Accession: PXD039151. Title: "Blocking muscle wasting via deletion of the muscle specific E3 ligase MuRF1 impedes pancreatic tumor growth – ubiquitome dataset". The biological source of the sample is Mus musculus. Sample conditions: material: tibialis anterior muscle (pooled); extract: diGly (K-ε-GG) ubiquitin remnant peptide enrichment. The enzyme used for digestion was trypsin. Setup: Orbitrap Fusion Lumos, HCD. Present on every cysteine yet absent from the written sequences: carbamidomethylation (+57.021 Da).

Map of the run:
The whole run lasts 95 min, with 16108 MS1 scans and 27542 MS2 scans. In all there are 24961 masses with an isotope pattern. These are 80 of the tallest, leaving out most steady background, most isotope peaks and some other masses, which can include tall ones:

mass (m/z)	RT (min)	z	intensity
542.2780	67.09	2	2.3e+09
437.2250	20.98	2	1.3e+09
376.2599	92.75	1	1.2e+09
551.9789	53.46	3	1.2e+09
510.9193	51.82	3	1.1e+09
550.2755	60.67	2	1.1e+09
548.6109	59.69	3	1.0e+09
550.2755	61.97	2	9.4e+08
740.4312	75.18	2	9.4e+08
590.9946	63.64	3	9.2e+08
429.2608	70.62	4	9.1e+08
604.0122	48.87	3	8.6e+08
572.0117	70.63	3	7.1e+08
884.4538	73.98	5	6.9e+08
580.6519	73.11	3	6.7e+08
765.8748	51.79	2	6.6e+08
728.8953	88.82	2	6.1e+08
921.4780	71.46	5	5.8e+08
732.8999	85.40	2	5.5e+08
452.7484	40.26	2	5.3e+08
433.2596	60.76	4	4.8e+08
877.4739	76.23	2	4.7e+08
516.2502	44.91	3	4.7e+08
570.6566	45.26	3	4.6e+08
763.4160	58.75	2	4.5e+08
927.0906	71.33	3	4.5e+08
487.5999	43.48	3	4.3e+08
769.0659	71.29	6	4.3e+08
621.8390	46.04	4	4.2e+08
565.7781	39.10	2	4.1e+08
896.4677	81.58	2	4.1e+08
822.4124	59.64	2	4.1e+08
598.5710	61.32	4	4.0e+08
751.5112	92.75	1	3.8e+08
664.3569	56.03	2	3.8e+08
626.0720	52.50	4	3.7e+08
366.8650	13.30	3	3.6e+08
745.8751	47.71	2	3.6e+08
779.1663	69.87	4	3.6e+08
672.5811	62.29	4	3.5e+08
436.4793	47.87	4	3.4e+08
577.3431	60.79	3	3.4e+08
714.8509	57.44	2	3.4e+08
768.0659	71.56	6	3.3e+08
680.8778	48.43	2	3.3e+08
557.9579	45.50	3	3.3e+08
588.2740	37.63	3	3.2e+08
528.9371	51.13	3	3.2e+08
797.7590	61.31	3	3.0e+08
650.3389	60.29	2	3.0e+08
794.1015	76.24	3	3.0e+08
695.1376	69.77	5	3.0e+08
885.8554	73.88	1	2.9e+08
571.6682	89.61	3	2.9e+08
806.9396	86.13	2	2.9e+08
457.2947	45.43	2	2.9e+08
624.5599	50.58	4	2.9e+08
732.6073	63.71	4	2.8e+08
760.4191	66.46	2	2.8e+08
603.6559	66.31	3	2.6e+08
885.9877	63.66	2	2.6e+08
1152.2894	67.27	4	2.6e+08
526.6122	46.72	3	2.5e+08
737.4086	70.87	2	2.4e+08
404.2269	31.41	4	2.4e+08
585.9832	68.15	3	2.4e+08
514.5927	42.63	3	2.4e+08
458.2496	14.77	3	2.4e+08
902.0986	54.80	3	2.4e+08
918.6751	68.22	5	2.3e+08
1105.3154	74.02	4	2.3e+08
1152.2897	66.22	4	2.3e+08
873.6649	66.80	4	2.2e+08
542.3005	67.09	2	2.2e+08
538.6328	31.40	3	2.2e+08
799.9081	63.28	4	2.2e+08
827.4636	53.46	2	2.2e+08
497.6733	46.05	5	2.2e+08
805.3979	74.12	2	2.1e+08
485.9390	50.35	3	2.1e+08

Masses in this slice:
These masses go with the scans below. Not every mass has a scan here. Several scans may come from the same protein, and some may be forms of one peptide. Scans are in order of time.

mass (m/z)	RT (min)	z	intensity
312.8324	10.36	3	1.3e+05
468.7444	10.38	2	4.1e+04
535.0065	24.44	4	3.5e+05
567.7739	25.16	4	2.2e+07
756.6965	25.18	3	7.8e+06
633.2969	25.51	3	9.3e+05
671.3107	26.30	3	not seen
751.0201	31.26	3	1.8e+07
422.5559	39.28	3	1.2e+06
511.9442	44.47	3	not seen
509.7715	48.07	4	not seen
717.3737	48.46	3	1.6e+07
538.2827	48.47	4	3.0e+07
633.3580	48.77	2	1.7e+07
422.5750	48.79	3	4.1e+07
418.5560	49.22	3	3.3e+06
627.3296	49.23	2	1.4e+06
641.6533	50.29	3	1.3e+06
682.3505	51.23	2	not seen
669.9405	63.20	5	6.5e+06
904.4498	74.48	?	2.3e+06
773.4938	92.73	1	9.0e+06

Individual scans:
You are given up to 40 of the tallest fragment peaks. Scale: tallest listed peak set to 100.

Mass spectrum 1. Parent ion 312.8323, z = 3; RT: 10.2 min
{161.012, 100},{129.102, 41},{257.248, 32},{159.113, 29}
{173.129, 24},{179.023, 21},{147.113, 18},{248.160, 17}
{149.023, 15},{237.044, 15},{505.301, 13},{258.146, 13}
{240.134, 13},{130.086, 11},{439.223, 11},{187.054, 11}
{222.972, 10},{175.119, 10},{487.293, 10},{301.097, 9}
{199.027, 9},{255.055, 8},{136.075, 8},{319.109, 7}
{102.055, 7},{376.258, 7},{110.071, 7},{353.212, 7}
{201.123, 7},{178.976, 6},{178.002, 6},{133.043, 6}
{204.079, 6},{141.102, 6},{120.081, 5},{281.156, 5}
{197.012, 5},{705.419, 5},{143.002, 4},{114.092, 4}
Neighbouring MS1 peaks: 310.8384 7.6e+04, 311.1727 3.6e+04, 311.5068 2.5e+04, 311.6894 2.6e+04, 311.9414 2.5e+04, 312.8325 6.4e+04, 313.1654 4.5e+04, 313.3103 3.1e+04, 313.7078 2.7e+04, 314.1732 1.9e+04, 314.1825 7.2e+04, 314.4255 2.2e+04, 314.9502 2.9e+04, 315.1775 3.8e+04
Peptide call: CASLEKTK - near certain
Protein: Myosin-4 (Myh4, Q5SX39) (or a close relative)
Marked peaks: 102.06 -> immonium E | 129.10 -> y1-H2O | 130.09 -> y1-NH3 | 133.04 -> a1 | 147.11 -> y1 | 204.08 -> a2 | 248.16 -> y2 | 301.10 -> b3-H2O | 319.11 -> b3 | 353.21 -> y6(2+) | 376.26 -> y3 | 487.29 -> y4-H2O | 505.30 -> y4 | 705.42 -> y6

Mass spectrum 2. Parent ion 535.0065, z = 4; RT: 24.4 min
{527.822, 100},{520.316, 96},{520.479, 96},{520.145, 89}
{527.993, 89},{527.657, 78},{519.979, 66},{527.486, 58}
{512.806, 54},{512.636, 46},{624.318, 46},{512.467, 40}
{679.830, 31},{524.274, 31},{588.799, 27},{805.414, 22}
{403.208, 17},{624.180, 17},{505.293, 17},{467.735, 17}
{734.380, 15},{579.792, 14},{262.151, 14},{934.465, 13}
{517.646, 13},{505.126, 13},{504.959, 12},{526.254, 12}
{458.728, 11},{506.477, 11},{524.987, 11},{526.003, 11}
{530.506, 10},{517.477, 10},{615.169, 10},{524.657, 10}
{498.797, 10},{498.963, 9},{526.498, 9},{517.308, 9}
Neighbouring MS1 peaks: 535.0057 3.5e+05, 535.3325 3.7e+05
Peptide call: [-17.0265]-QKYEETQAELEASQKESR - very likely
Protein: Myosin-4 (Myh4, Q5SX39)
Marked peaks: 262.15 -> y2 | 403.21 -> y7(2+) | 458.73 -> y8-H2O(2+) | 467.74 -> y8(2+) | 524.27 -> y9(2+) | 530.51 -> p-H2O(4+) | 579.79 -> y10-H2O(2+) | 588.80 -> y10(2+) | 624.32 -> y11(2+) | 679.83 -> y12-NH3(2+) | 734.38 -> y6 | 805.41 -> y7 | 934.47 -> y8

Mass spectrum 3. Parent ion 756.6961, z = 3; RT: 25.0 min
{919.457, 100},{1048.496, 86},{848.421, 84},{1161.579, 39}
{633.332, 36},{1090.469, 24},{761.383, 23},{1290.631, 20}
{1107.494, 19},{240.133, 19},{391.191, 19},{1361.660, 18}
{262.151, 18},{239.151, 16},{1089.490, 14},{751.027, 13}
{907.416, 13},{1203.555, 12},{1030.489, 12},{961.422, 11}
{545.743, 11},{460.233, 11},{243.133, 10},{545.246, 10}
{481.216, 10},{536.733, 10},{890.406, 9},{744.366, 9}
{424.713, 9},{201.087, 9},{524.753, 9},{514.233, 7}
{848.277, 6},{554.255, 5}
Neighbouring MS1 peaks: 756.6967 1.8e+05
Peptide call: QKYEETQAELEASQK[+114.0429]ESR - near certain
Protein: Myosin-4 (Myh4, Q5SX39)
Marked peaks: 201.09 -> internal AE | 239.15 -> b2-H2O | 240.13 -> b2-NH3 | 243.13 -> internal EL | 262.15 -> y2 | 391.19 -> y3 | 424.71 -> y6(2+) | 460.23 -> y7(2+) | 481.22 -> b8-NH3(2+) | 524.75 -> y8(2+) | 545.25 -> b9-H2O(2+) | 545.74 -> b9-NH3(2+) | 554.26 -> b9(2+) | 633.33 -> y4 | 744.37 -> y5-NH3 | 751.03 -> p-NH3(3+) | 761.38 -> y5 | 848.42 -> y6 | 907.42 -> b7 | 919.46 -> y7 | 961.42 -> b8-NH3 | 1030.49 -> y8-H2O | 1048.50 -> y8 | 1089.49 -> b9-H2O | 1090.47 -> b9-NH3 | 1107.49 -> b9 | 1161.58 -> y9 | 1203.56 -> b10-NH3 | 1290.63 -> y10 | 1361.66 -> y11

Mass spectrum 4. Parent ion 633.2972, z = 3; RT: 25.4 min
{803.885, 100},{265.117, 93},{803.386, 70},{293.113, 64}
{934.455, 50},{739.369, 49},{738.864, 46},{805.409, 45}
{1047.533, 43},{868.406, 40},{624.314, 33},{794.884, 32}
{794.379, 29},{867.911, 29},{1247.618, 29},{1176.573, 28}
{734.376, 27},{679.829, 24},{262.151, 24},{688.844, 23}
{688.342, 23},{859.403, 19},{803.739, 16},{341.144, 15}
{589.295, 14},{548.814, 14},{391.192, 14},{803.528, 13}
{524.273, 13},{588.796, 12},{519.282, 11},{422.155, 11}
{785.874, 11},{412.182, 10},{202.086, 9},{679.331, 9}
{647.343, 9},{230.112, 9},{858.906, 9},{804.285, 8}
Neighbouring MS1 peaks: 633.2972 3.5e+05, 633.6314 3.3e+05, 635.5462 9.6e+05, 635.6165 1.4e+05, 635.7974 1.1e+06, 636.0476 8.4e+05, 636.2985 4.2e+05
Against scan 2, the neutral mass is about 239.13 Da lighter. Recurring here: that scan's y2, y6, y7, y8, y9(2+), y10(2+) and y11(2+).
Peptide call: YEETQAELEASQKESR - near certain
Protein: Myosin-4 (Myh4, Q5SX39)
Marked peaks: 230.11 -> internal TQ | 262.15 -> y2 | 265.12 -> a2 | 293.11 -> b2 | 391.19 -> y3 | 422.16 -> b3 | 519.28 -> y4 | 524.27 -> y9(2+) | 588.80 -> y10(2+) | 589.30 -> y10(2+) 13C | 624.31 -> y11(2+) | 647.34 -> y5 | 679.33 -> y12-H2O(2+) | 679.83 -> y12-NH3(2+) | 688.34 -> y12(2+) | 688.84 -> y12(2+) 13C | 734.38 -> y6 | 738.86 -> y13(2+) | 739.37 -> y13(2+) 13C | 794.38 -> y14-H2O(2+) | 794.88 -> y14-H2O(2+) 13C | 803.39 -> y14(2+) | 803.89 -> y14(2+) 13C | 805.41 -> y7 | 858.91 -> y15-H2O(2+) | 859.40 -> y15-NH3(2+) | 867.91 -> y15(2+) | 868.41 -> y15(2+) 13C | 934.46 -> y8 | 1047.53 -> y9 | 1176.57 -> y10 | 1247.62 -> y11

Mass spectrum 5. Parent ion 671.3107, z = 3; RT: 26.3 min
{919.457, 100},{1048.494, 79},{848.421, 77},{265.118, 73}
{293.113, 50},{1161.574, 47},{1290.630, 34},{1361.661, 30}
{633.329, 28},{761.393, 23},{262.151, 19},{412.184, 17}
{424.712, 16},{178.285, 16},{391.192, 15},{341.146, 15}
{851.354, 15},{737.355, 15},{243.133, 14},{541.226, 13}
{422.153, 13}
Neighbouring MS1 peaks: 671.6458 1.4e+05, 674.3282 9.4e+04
Against scan 4, the neutral mass is about 114.04 Da heavier. Shared peaks include scan 4's b2, b3, y2 and y3. Moved by the same mass: scan 4's y4 to 633.33, y5 to 761.39, y6 to 848.42, y7 to 919.46, y8 to 1048.49.
Peptide call: YEETQAELEASQK[+114.0429]ESR - near certain
Protein: Myosin-4 (Myh4, Q5SX39)
Marked peaks: 243.13 -> internal EL | 262.15 -> y2 | 265.12 -> a2 | 293.11 -> b2 | 391.19 -> y3 | 422.15 -> b3 | 424.71 -> y6(2+) | 633.33 -> y4 | 761.39 -> y5 | 848.42 -> y6 | 851.35 -> b7 | 919.46 -> y7 | 1048.49 -> y8 | 1161.57 -> y9 | 1290.63 -> y10 | 1361.66 -> y11

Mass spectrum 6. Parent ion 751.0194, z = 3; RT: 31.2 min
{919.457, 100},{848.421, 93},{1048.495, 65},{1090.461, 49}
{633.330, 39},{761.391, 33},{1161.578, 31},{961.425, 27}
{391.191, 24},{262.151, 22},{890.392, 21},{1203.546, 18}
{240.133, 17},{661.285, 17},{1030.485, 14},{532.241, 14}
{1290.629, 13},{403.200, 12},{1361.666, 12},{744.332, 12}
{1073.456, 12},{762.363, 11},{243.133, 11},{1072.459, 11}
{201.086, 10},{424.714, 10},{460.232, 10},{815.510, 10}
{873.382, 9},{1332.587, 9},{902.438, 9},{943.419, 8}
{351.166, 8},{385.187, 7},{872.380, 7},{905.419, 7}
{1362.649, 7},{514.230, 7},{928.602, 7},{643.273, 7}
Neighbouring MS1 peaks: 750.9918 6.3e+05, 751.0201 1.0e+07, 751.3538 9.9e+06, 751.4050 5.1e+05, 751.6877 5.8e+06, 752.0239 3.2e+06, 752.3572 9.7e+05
Against scan 3, the neutral mass is about 17.03 Da lighter. Shared peaks include that scan's y6, y6(2+), y7, y7(2+), y8, y9, y10 and y11. Moved by the same mass: scan 3's b7 to 890.39, b9 to 1090.46.
Peptide call: [-17.0265]-QKYEETQAELEASQK[+114.0429]ESR - near certain
Protein: Myosin-4 (Myh4, Q5SX39)
Marked peaks: 201.09 -> internal AE | 240.13 -> b2 | 243.13 -> internal EL | 262.15 -> y2 | 385.19 -> b3-H2O | 391.19 -> y3 | 403.20 -> b3 | 424.71 -> y6(2+) | 460.23 -> y7(2+) | 514.23 -> b4-H2O | 532.24 -> b4 | 633.33 -> y4 | 643.27 -> b5-H2O | 661.29 -> b5 | 744.33 -> b6-H2O | 761.39 -> y5 | 848.42 -> y6 | 872.38 -> b7-H2O | 890.39 -> b7 | 902.44 -> y7-NH3 | 919.46 -> y7 | 943.42 -> b8-H2O | 961.43 -> b8 | 1030.49 -> y8-H2O | 1048.50 -> y8 | 1072.46 -> b9-H2O | 1073.46 -> b9-NH3 | 1090.46 -> b9 | 1161.58 -> y9 | 1203.55 -> b10 | 1290.63 -> y10 | 1332.59 -> b11 | 1361.67 -> y11

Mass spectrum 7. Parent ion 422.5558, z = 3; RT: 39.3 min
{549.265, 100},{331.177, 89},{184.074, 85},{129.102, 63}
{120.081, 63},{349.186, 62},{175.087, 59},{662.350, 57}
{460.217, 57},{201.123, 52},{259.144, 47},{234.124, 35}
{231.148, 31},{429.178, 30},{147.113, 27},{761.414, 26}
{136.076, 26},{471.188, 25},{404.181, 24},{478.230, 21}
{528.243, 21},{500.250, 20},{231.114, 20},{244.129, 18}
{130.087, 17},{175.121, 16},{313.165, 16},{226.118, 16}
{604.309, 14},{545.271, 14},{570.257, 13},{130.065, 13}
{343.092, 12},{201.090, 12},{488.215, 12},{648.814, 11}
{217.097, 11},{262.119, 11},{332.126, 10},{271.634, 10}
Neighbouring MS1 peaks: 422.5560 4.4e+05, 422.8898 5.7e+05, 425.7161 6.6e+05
Peptide call: NFDKVLAEW[+15.9949]K - very likely
Protein: Myosin-4 (Myh4, Q5SX39) (or a close relative)
Marked peaks: 120.08 -> immonium F | 129.10 -> y1-H2O | 130.09 -> y1-NH3 | 147.11 -> y1 | 234.12 -> a2 | 262.12 -> b2 | 331.18 -> y2-H2O | 349.19 -> y2 | 460.22 -> y3-H2O | 478.23 -> y3 | 488.22 -> b4-NH3 | 549.27 -> y4 | 604.31 -> b5 | 662.35 -> y5 | 761.41 -> y6

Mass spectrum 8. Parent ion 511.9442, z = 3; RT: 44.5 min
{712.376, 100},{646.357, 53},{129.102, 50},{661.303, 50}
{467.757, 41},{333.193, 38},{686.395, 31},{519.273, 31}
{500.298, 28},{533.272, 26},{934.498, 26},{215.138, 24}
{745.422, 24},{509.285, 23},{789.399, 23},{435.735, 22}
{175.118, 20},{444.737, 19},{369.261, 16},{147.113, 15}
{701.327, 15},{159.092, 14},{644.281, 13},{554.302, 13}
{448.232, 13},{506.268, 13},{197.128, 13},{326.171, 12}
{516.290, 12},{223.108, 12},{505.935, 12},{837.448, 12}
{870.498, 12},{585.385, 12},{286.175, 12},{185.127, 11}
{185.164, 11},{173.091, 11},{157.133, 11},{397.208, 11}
Peptide call: QRNFDKVLAEWK - near certain
Protein: Myosin-4 (Myh4, Q5SX39) (or a close relative)
Marked peaks: 129.10 -> y1-H2O | 147.11 -> y1 | 159.09 -> immonium W | 223.11 -> y3-NH3(2+) | 333.19 -> y2 | 435.74 -> b7-H2O(2+) | 444.74 -> b7(2+) | 505.94 -> p-H2O(3+) | 506.27 -> p-NH3(3+) | 533.27 -> y4 | 644.28 -> b5-NH3 | 646.36 -> y5 | 661.30 -> b5 | 745.42 -> y6 | 789.40 -> b6

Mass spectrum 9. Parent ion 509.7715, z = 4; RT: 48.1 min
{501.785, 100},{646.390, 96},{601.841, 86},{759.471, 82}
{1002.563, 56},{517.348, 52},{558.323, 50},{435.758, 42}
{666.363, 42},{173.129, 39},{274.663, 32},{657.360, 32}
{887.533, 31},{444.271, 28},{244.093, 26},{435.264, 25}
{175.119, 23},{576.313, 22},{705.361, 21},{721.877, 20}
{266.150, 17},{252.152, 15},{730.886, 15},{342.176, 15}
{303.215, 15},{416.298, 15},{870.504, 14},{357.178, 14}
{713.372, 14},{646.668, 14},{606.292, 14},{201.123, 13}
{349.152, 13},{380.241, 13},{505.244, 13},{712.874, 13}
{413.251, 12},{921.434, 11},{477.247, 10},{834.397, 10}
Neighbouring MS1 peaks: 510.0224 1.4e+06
Peptide call: VKNAYEESLDQLETLKR - near certain
Protein: Myosin-4 (Myh4, Q5SX39)
Marked peaks: 173.13 -> internal SL-CO | 175.12 -> y1 | 201.12 -> internal SL | 244.09 -> internal DQ | 303.22 -> y2 | 349.15 -> internal NAY | 357.18 -> internal LDQ | 380.24 -> y6(2+) | 413.25 -> b4 | 416.30 -> y3 | 435.26 -> y7-H2O(2+) | 435.76 -> y7-NH3(2+) | 444.27 -> y7(2+) | 477.25 -> internal KNAY | 501.79 -> y8(2+) | 517.35 -> y4 | 558.32 -> y9(2+) | 576.31 -> b5 | 601.84 -> y10(2+) | 646.39 -> y5 | 657.36 -> y11-H2O(2+) | 666.36 -> y11(2+) | 705.36 -> b6 | 721.88 -> y12-H2O(2+) | 730.89 -> y12(2+) | 759.47 -> y6 | 834.40 -> b7 | 870.50 -> y7-NH3 | 887.53 -> y7 | 921.43 -> b8 | 1002.56 -> y8

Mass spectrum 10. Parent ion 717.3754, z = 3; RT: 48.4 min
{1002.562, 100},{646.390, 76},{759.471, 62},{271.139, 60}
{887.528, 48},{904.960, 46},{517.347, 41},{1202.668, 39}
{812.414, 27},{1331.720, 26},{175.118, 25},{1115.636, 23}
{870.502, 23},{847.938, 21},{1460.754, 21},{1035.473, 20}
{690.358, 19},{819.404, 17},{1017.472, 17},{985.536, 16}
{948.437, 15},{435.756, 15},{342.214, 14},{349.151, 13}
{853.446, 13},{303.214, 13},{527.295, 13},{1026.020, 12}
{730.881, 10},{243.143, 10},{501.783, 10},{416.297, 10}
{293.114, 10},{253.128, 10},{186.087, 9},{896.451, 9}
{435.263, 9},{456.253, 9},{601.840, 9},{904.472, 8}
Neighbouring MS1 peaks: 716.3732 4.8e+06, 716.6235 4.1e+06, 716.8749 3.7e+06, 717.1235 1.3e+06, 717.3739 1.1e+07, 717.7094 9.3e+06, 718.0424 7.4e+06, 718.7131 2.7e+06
Against scan 9, the neutral mass is about 114.05 Da heavier. Recurring here: scan 9's y4, y5, y6, y7, y8, y8(2+), y10(2+) and y12(2+). Shifted by that mass: that scan's b4 to 527.30, b5 to 690.36, b6 to 819.40, b7 to 948.44, b8 to 1035.47.
Peptide call: VK[+114.0429]NAYEESLDQLETLKR - near certain
Protein: Myosin-4 (Myh4, Q5SX39)
Marked peaks: 175.12 -> y1 | 186.09 -> internal NA | 293.11 -> internal YE | 303.21 -> y2 | 342.21 -> b2 | 349.15 -> internal NAY | 416.30 -> y3 | 435.26 -> y7-H2O(2+) | 435.76 -> y7-NH3(2+) | 456.25 -> b3 | 501.78 -> y8(2+) | 517.35 -> y4 | 527.30 -> b4 | 601.84 -> y10(2+) | 646.39 -> y5 | 690.36 -> b5 | 730.88 -> y12(2+) | 759.47 -> y6 | 812.41 -> y13(2+) | 819.40 -> b6 | 847.94 -> y14(2+) | 870.50 -> y7-NH3 | 887.53 -> y7 | 896.45 -> y15-NH3(2+) | 904.96 -> y15(2+) | 948.44 -> b7 | 985.54 -> y8-NH3 | 1002.56 -> y8 | 1017.47 -> b8-H2O | 1026.02 -> y16(2+) | 1035.47 -> b8 | 1115.64 -> y9 | 1202.67 -> y10 | 1331.72 -> y11 | 1460.75 -> y12

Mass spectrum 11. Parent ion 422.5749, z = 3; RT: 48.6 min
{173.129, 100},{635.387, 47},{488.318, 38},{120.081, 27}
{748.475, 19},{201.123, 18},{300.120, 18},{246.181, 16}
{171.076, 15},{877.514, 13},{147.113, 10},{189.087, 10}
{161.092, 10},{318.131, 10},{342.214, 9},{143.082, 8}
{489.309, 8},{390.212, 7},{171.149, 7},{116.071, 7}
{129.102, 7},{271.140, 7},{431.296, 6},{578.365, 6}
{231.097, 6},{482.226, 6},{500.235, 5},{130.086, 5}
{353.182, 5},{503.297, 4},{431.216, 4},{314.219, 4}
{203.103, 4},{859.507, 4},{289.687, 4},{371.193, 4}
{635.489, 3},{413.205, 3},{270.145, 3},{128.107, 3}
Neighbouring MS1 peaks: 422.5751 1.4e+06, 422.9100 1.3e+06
Peptide call: SLSTELFK[+114.0429]VK - near certain
Protein: Myosin-4 (Myh4, Q5SX39)
Marked peaks: 120.08 -> immonium F | 129.10 -> y1-H2O | 130.09 -> y1-NH3 | 147.11 -> y1 | 161.09 -> internal ST-CO | 171.08 -> internal ST-H2O | 173.13 -> a2 | 189.09 -> internal ST | 201.12 -> b2 | 203.10 -> internal TE-CO | 231.10 -> internal TE | 246.18 -> y2 | 270.15 -> b3-H2O | 300.12 -> internal STE-H2O | 314.22 -> internal K[+114.0429]V-CO | 318.13 -> internal STE | 342.21 -> internal K[+114.0429]V | 371.19 -> b4-H2O | 390.21 -> internal FK[+114.0429] | 431.22 -> internal LSTE | 488.32 -> y3 | 500.24 -> b5-H2O | 503.30 -> internal LFK[+114.0429] | 635.39 -> y4 | 748.48 -> y5 | 859.51 -> y6-H2O | 877.51 -> y6

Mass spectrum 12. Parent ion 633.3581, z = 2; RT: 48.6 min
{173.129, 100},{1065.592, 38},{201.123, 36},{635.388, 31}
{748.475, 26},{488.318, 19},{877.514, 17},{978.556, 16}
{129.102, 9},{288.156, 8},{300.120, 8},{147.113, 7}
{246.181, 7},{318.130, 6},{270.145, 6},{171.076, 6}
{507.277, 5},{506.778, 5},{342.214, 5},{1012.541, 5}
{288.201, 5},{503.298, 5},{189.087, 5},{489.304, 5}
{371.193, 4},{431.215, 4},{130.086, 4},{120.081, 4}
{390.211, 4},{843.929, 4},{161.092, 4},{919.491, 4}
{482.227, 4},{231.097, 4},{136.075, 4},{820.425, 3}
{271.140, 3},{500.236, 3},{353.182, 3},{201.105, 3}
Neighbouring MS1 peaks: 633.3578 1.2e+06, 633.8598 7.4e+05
The same neutral mass as scan 11, in a different charge state and at about the same time. The peaks in common include that scan's b2, y1, y2, y3, y4, y5 and y6.
Peptide call: SLSTELFK[+114.0429]VK - near certain
Protein: Myosin-4 (Myh4, Q5SX39)
Marked peaks: 120.08 -> immonium F | 129.10 -> y1-H2O | 130.09 -> y1-NH3 | 147.11 -> y1 | 161.09 -> internal ST-CO | 171.08 -> internal ST-H2O | 173.13 -> a2 | 189.09 -> internal ST | 201.12 -> b2 | 231.10 -> internal TE | 246.18 -> y2 | 270.15 -> b3-H2O | 288.16 -> b3 | 300.12 -> internal STE-H2O | 318.13 -> internal STE | 342.21 -> internal K[+114.0429]V | 371.19 -> b4-H2O | 390.21 -> internal FK[+114.0429] | 431.22 -> internal LSTE | 488.32 -> y3 | 500.24 -> b5-H2O | 503.30 -> internal LFK[+114.0429] | 635.39 -> y4 | 748.48 -> y5 | 877.51 -> y6 | 978.56 -> y7 | 1065.59 -> y8

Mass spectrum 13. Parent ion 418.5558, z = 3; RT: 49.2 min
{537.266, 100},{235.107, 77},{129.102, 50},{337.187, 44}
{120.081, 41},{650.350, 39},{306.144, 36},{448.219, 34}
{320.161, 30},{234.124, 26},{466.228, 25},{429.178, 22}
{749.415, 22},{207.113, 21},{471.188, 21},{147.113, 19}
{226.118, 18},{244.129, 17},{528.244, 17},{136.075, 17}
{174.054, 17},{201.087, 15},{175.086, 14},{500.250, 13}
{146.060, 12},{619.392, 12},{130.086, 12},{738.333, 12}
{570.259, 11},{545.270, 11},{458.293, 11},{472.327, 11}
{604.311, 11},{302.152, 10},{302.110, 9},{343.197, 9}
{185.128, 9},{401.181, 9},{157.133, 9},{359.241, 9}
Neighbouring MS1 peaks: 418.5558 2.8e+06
Against scan 7, the neutral mass is about 12.00 Da lighter. Recurring here: scan 7's b5 and y1. Shifted by that mass: that scan's y2 to 337.19, y3 to 466.23, y4 to 537.27, y5 to 650.35, y6 to 749.42.
Peptide call: NFDKVLAEW[+3.9949]K - very likely
Protein: Myosin-4 (Myh4, Q5SX39) (or a close relative)
Marked peaks: 120.08 -> immonium F | 129.10 -> y1-H2O | 130.09 -> y1-NH3 | 147.11 -> y1 | 157.13 -> internal LA-CO | 185.13 -> internal LA | 201.09 -> internal AE | 234.12 -> a2 | 244.13 -> internal DK | 320.16 -> y2-NH3 | 337.19 -> y2 | 343.20 -> internal DKV | 448.22 -> y3-H2O | 466.23 -> y3 | 537.27 -> y4 | 545.27 -> b9-H2O(2+) | 604.31 -> b5 | 650.35 -> y5 | 749.42 -> y6

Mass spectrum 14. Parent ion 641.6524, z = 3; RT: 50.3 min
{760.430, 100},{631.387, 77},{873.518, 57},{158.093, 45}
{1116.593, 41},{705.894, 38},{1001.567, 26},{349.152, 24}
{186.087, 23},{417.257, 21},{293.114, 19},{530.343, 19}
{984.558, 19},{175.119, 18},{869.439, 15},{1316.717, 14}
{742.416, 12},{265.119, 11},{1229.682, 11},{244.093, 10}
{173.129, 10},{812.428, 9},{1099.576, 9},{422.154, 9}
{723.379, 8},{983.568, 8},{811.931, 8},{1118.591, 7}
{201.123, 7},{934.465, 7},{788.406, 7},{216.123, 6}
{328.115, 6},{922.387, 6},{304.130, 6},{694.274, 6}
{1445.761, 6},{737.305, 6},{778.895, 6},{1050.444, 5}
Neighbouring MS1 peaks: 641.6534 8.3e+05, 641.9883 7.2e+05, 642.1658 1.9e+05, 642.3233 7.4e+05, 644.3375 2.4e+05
Peptide call: NAYEESLDQLETLK[+114.0429]R - near certain
Protein: Myosin-4 (Myh4, Q5SX39) (or a close relative)
Marked peaks: 158.09 -> a2 | 173.13 -> internal SL-CO | 175.12 -> y1 | 186.09 -> b2 | 201.12 -> internal SL | 244.09 -> internal DQ | 265.12 -> internal YE-CO | 293.11 -> internal YE | 349.15 -> b3 | 417.26 -> y2 | 422.15 -> internal YEE | 530.34 -> y3 | 631.39 -> y4 | 694.27 -> b6 | 723.38 -> y11(2+) | 742.42 -> y5-H2O | 760.43 -> y5 | 778.90 -> y12-H2O(2+) | 869.44 -> y13(2+) | 873.52 -> y6 | 922.39 -> b8 | 983.57 -> y7-H2O | 984.56 -> y7-NH3 | 1001.57 -> y7 | 1050.44 -> b9 | 1099.58 -> y8-NH3 | 1116.59 -> y8 | 1229.68 -> y9 | 1316.72 -> y10 | 1445.76 -> y11

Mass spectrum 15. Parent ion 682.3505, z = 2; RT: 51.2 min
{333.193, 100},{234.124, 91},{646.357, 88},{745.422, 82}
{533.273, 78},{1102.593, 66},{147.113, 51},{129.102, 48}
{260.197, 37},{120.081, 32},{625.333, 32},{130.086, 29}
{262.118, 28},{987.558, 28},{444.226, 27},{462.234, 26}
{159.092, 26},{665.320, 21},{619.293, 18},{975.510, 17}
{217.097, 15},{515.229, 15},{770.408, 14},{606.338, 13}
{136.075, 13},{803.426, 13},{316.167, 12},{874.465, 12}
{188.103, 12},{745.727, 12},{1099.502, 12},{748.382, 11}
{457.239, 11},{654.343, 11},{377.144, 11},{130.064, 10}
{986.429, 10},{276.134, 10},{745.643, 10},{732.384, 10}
Compared with scan 8, this peptide measures about 170.12 Da lighter. Shared peaks include scan 8's y1, y2, y4, y5 and y6.
Peptide call: NFDK[+114.0429]VLAEWK - very likely
Protein: Myosin-4 (Myh4, Q5SX39) (or a close relative)
Marked peaks: 120.08 -> immonium F | 129.10 -> y1-H2O | 130.09 -> y1-NH3 | 147.11 -> y1 | 159.09 -> immonium W | 234.12 -> a2 | 262.12 -> b2 | 316.17 -> y2-NH3 | 333.19 -> y2 | 377.14 -> b3 | 444.23 -> y3-H2O | 457.24 -> internal DK[+114.0429]V | 462.23 -> y3 | 533.27 -> y4 | 619.29 -> b4 | 625.33 -> y9(2+) | 646.36 -> y5 | 745.42 -> y6 | 987.56 -> y7 | 1102.59 -> y8

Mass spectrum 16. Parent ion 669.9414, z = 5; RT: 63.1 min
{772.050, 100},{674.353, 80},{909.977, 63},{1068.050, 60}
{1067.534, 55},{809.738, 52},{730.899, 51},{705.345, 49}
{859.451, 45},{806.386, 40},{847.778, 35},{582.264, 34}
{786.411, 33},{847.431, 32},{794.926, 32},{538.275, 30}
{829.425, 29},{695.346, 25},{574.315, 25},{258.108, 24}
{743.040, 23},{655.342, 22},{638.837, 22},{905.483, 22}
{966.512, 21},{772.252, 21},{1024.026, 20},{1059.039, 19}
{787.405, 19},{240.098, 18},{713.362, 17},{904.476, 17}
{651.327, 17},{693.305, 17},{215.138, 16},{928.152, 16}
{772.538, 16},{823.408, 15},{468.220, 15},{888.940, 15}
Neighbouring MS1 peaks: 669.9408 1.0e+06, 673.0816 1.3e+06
Peptide call: ENK[+114.0429]NLQQEISDLTEQIAEGGKHIHELEK at M+1 - very likely
Protein: Myosin-4 (Myh4, Q5SX39) (or a close relative)
Marked peaks: 215.14 -> internal LT | 240.10 -> internal QE-H2O | 258.11 -> internal QE | 468.22 -> b3-H2O | 574.32 -> y10(2+) | 582.26 -> b4-H2O | 638.84 -> y11(2+) | 655.34 -> y5 | 674.35 -> y12(2+) | 695.35 -> b5-H2O | 713.36 -> b5 | 730.90 -> y13(2+) | 786.41 -> y14-NH3(2+) | 794.93 -> y14(2+) | 823.41 -> b6-H2O | 859.45 -> y15(2+) | 905.48 -> y7 | 909.98 -> y16(2+) | 966.51 -> y17(2+) | 1024.03 -> y18(2+) | 1059.04 -> y19-NH3(2+) | 1067.53 -> y19(2+)

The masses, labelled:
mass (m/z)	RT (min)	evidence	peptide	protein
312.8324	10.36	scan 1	CASLEKTK	Myh4 (or a close relative)
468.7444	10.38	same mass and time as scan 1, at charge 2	CASLEKTK	Myh4 (or a close relative)
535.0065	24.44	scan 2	[-17.0265]-QKYEETQAELEASQKESR	Myh4
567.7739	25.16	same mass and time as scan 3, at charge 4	QKYEETQAELEASQK[+114.0429]ESR	Myh4
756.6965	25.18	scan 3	QKYEETQAELEASQK[+114.0429]ESR	Myh4
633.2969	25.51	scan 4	YEETQAELEASQKESR	Myh4
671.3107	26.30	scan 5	YEETQAELEASQK[+114.0429]ESR	Myh4
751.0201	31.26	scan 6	[-17.0265]-QKYEETQAELEASQK[+114.0429]ESR	Myh4
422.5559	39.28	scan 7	NFDKVLAEW[+15.9949]K	Myh4 (or a close relative)
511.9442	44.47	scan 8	QRNFDKVLAEWK	Myh4 (or a close relative)
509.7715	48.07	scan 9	VKNAYEESLDQLETLKR	Myh4
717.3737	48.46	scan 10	VK[+114.0429]NAYEESLDQLETLKR	Myh4
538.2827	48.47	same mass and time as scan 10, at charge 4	VK[+114.0429]NAYEESLDQLETLKR	Myh4
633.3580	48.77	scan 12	SLSTELFK[+114.0429]VK	Myh4
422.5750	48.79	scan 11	SLSTELFK[+114.0429]VK	Myh4
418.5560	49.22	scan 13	NFDKVLAEW[+3.9949]K	Myh4 (or a close relative)
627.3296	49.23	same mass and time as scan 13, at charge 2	NFDKVLAEW[+3.9949]K	Myh4 (or a close relative)
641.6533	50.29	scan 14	NAYEESLDQLETLK[+114.0429]R	Myh4 (or a close relative)
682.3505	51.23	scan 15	NFDK[+114.0429]VLAEWK	Myh4 (or a close relative)
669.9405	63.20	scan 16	ENK[+114.0429]NLQQEISDLTEQIAEGGKHIHELEK at M+1	Myh4 (or a close relative)
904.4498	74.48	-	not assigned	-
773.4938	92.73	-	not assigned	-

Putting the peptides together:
- Scans 1, 2, 3, 4, 5, 6, 7, 8, 9, 10, 11, 12, 13, 14, 15 and 16: 9 peptides of Myosin-4 (Myh4, Q5SX39). These scans cover residues 1415-1422 and 1450-1532 of its 1939 residues. 5 of the peptides could also come from a close relative.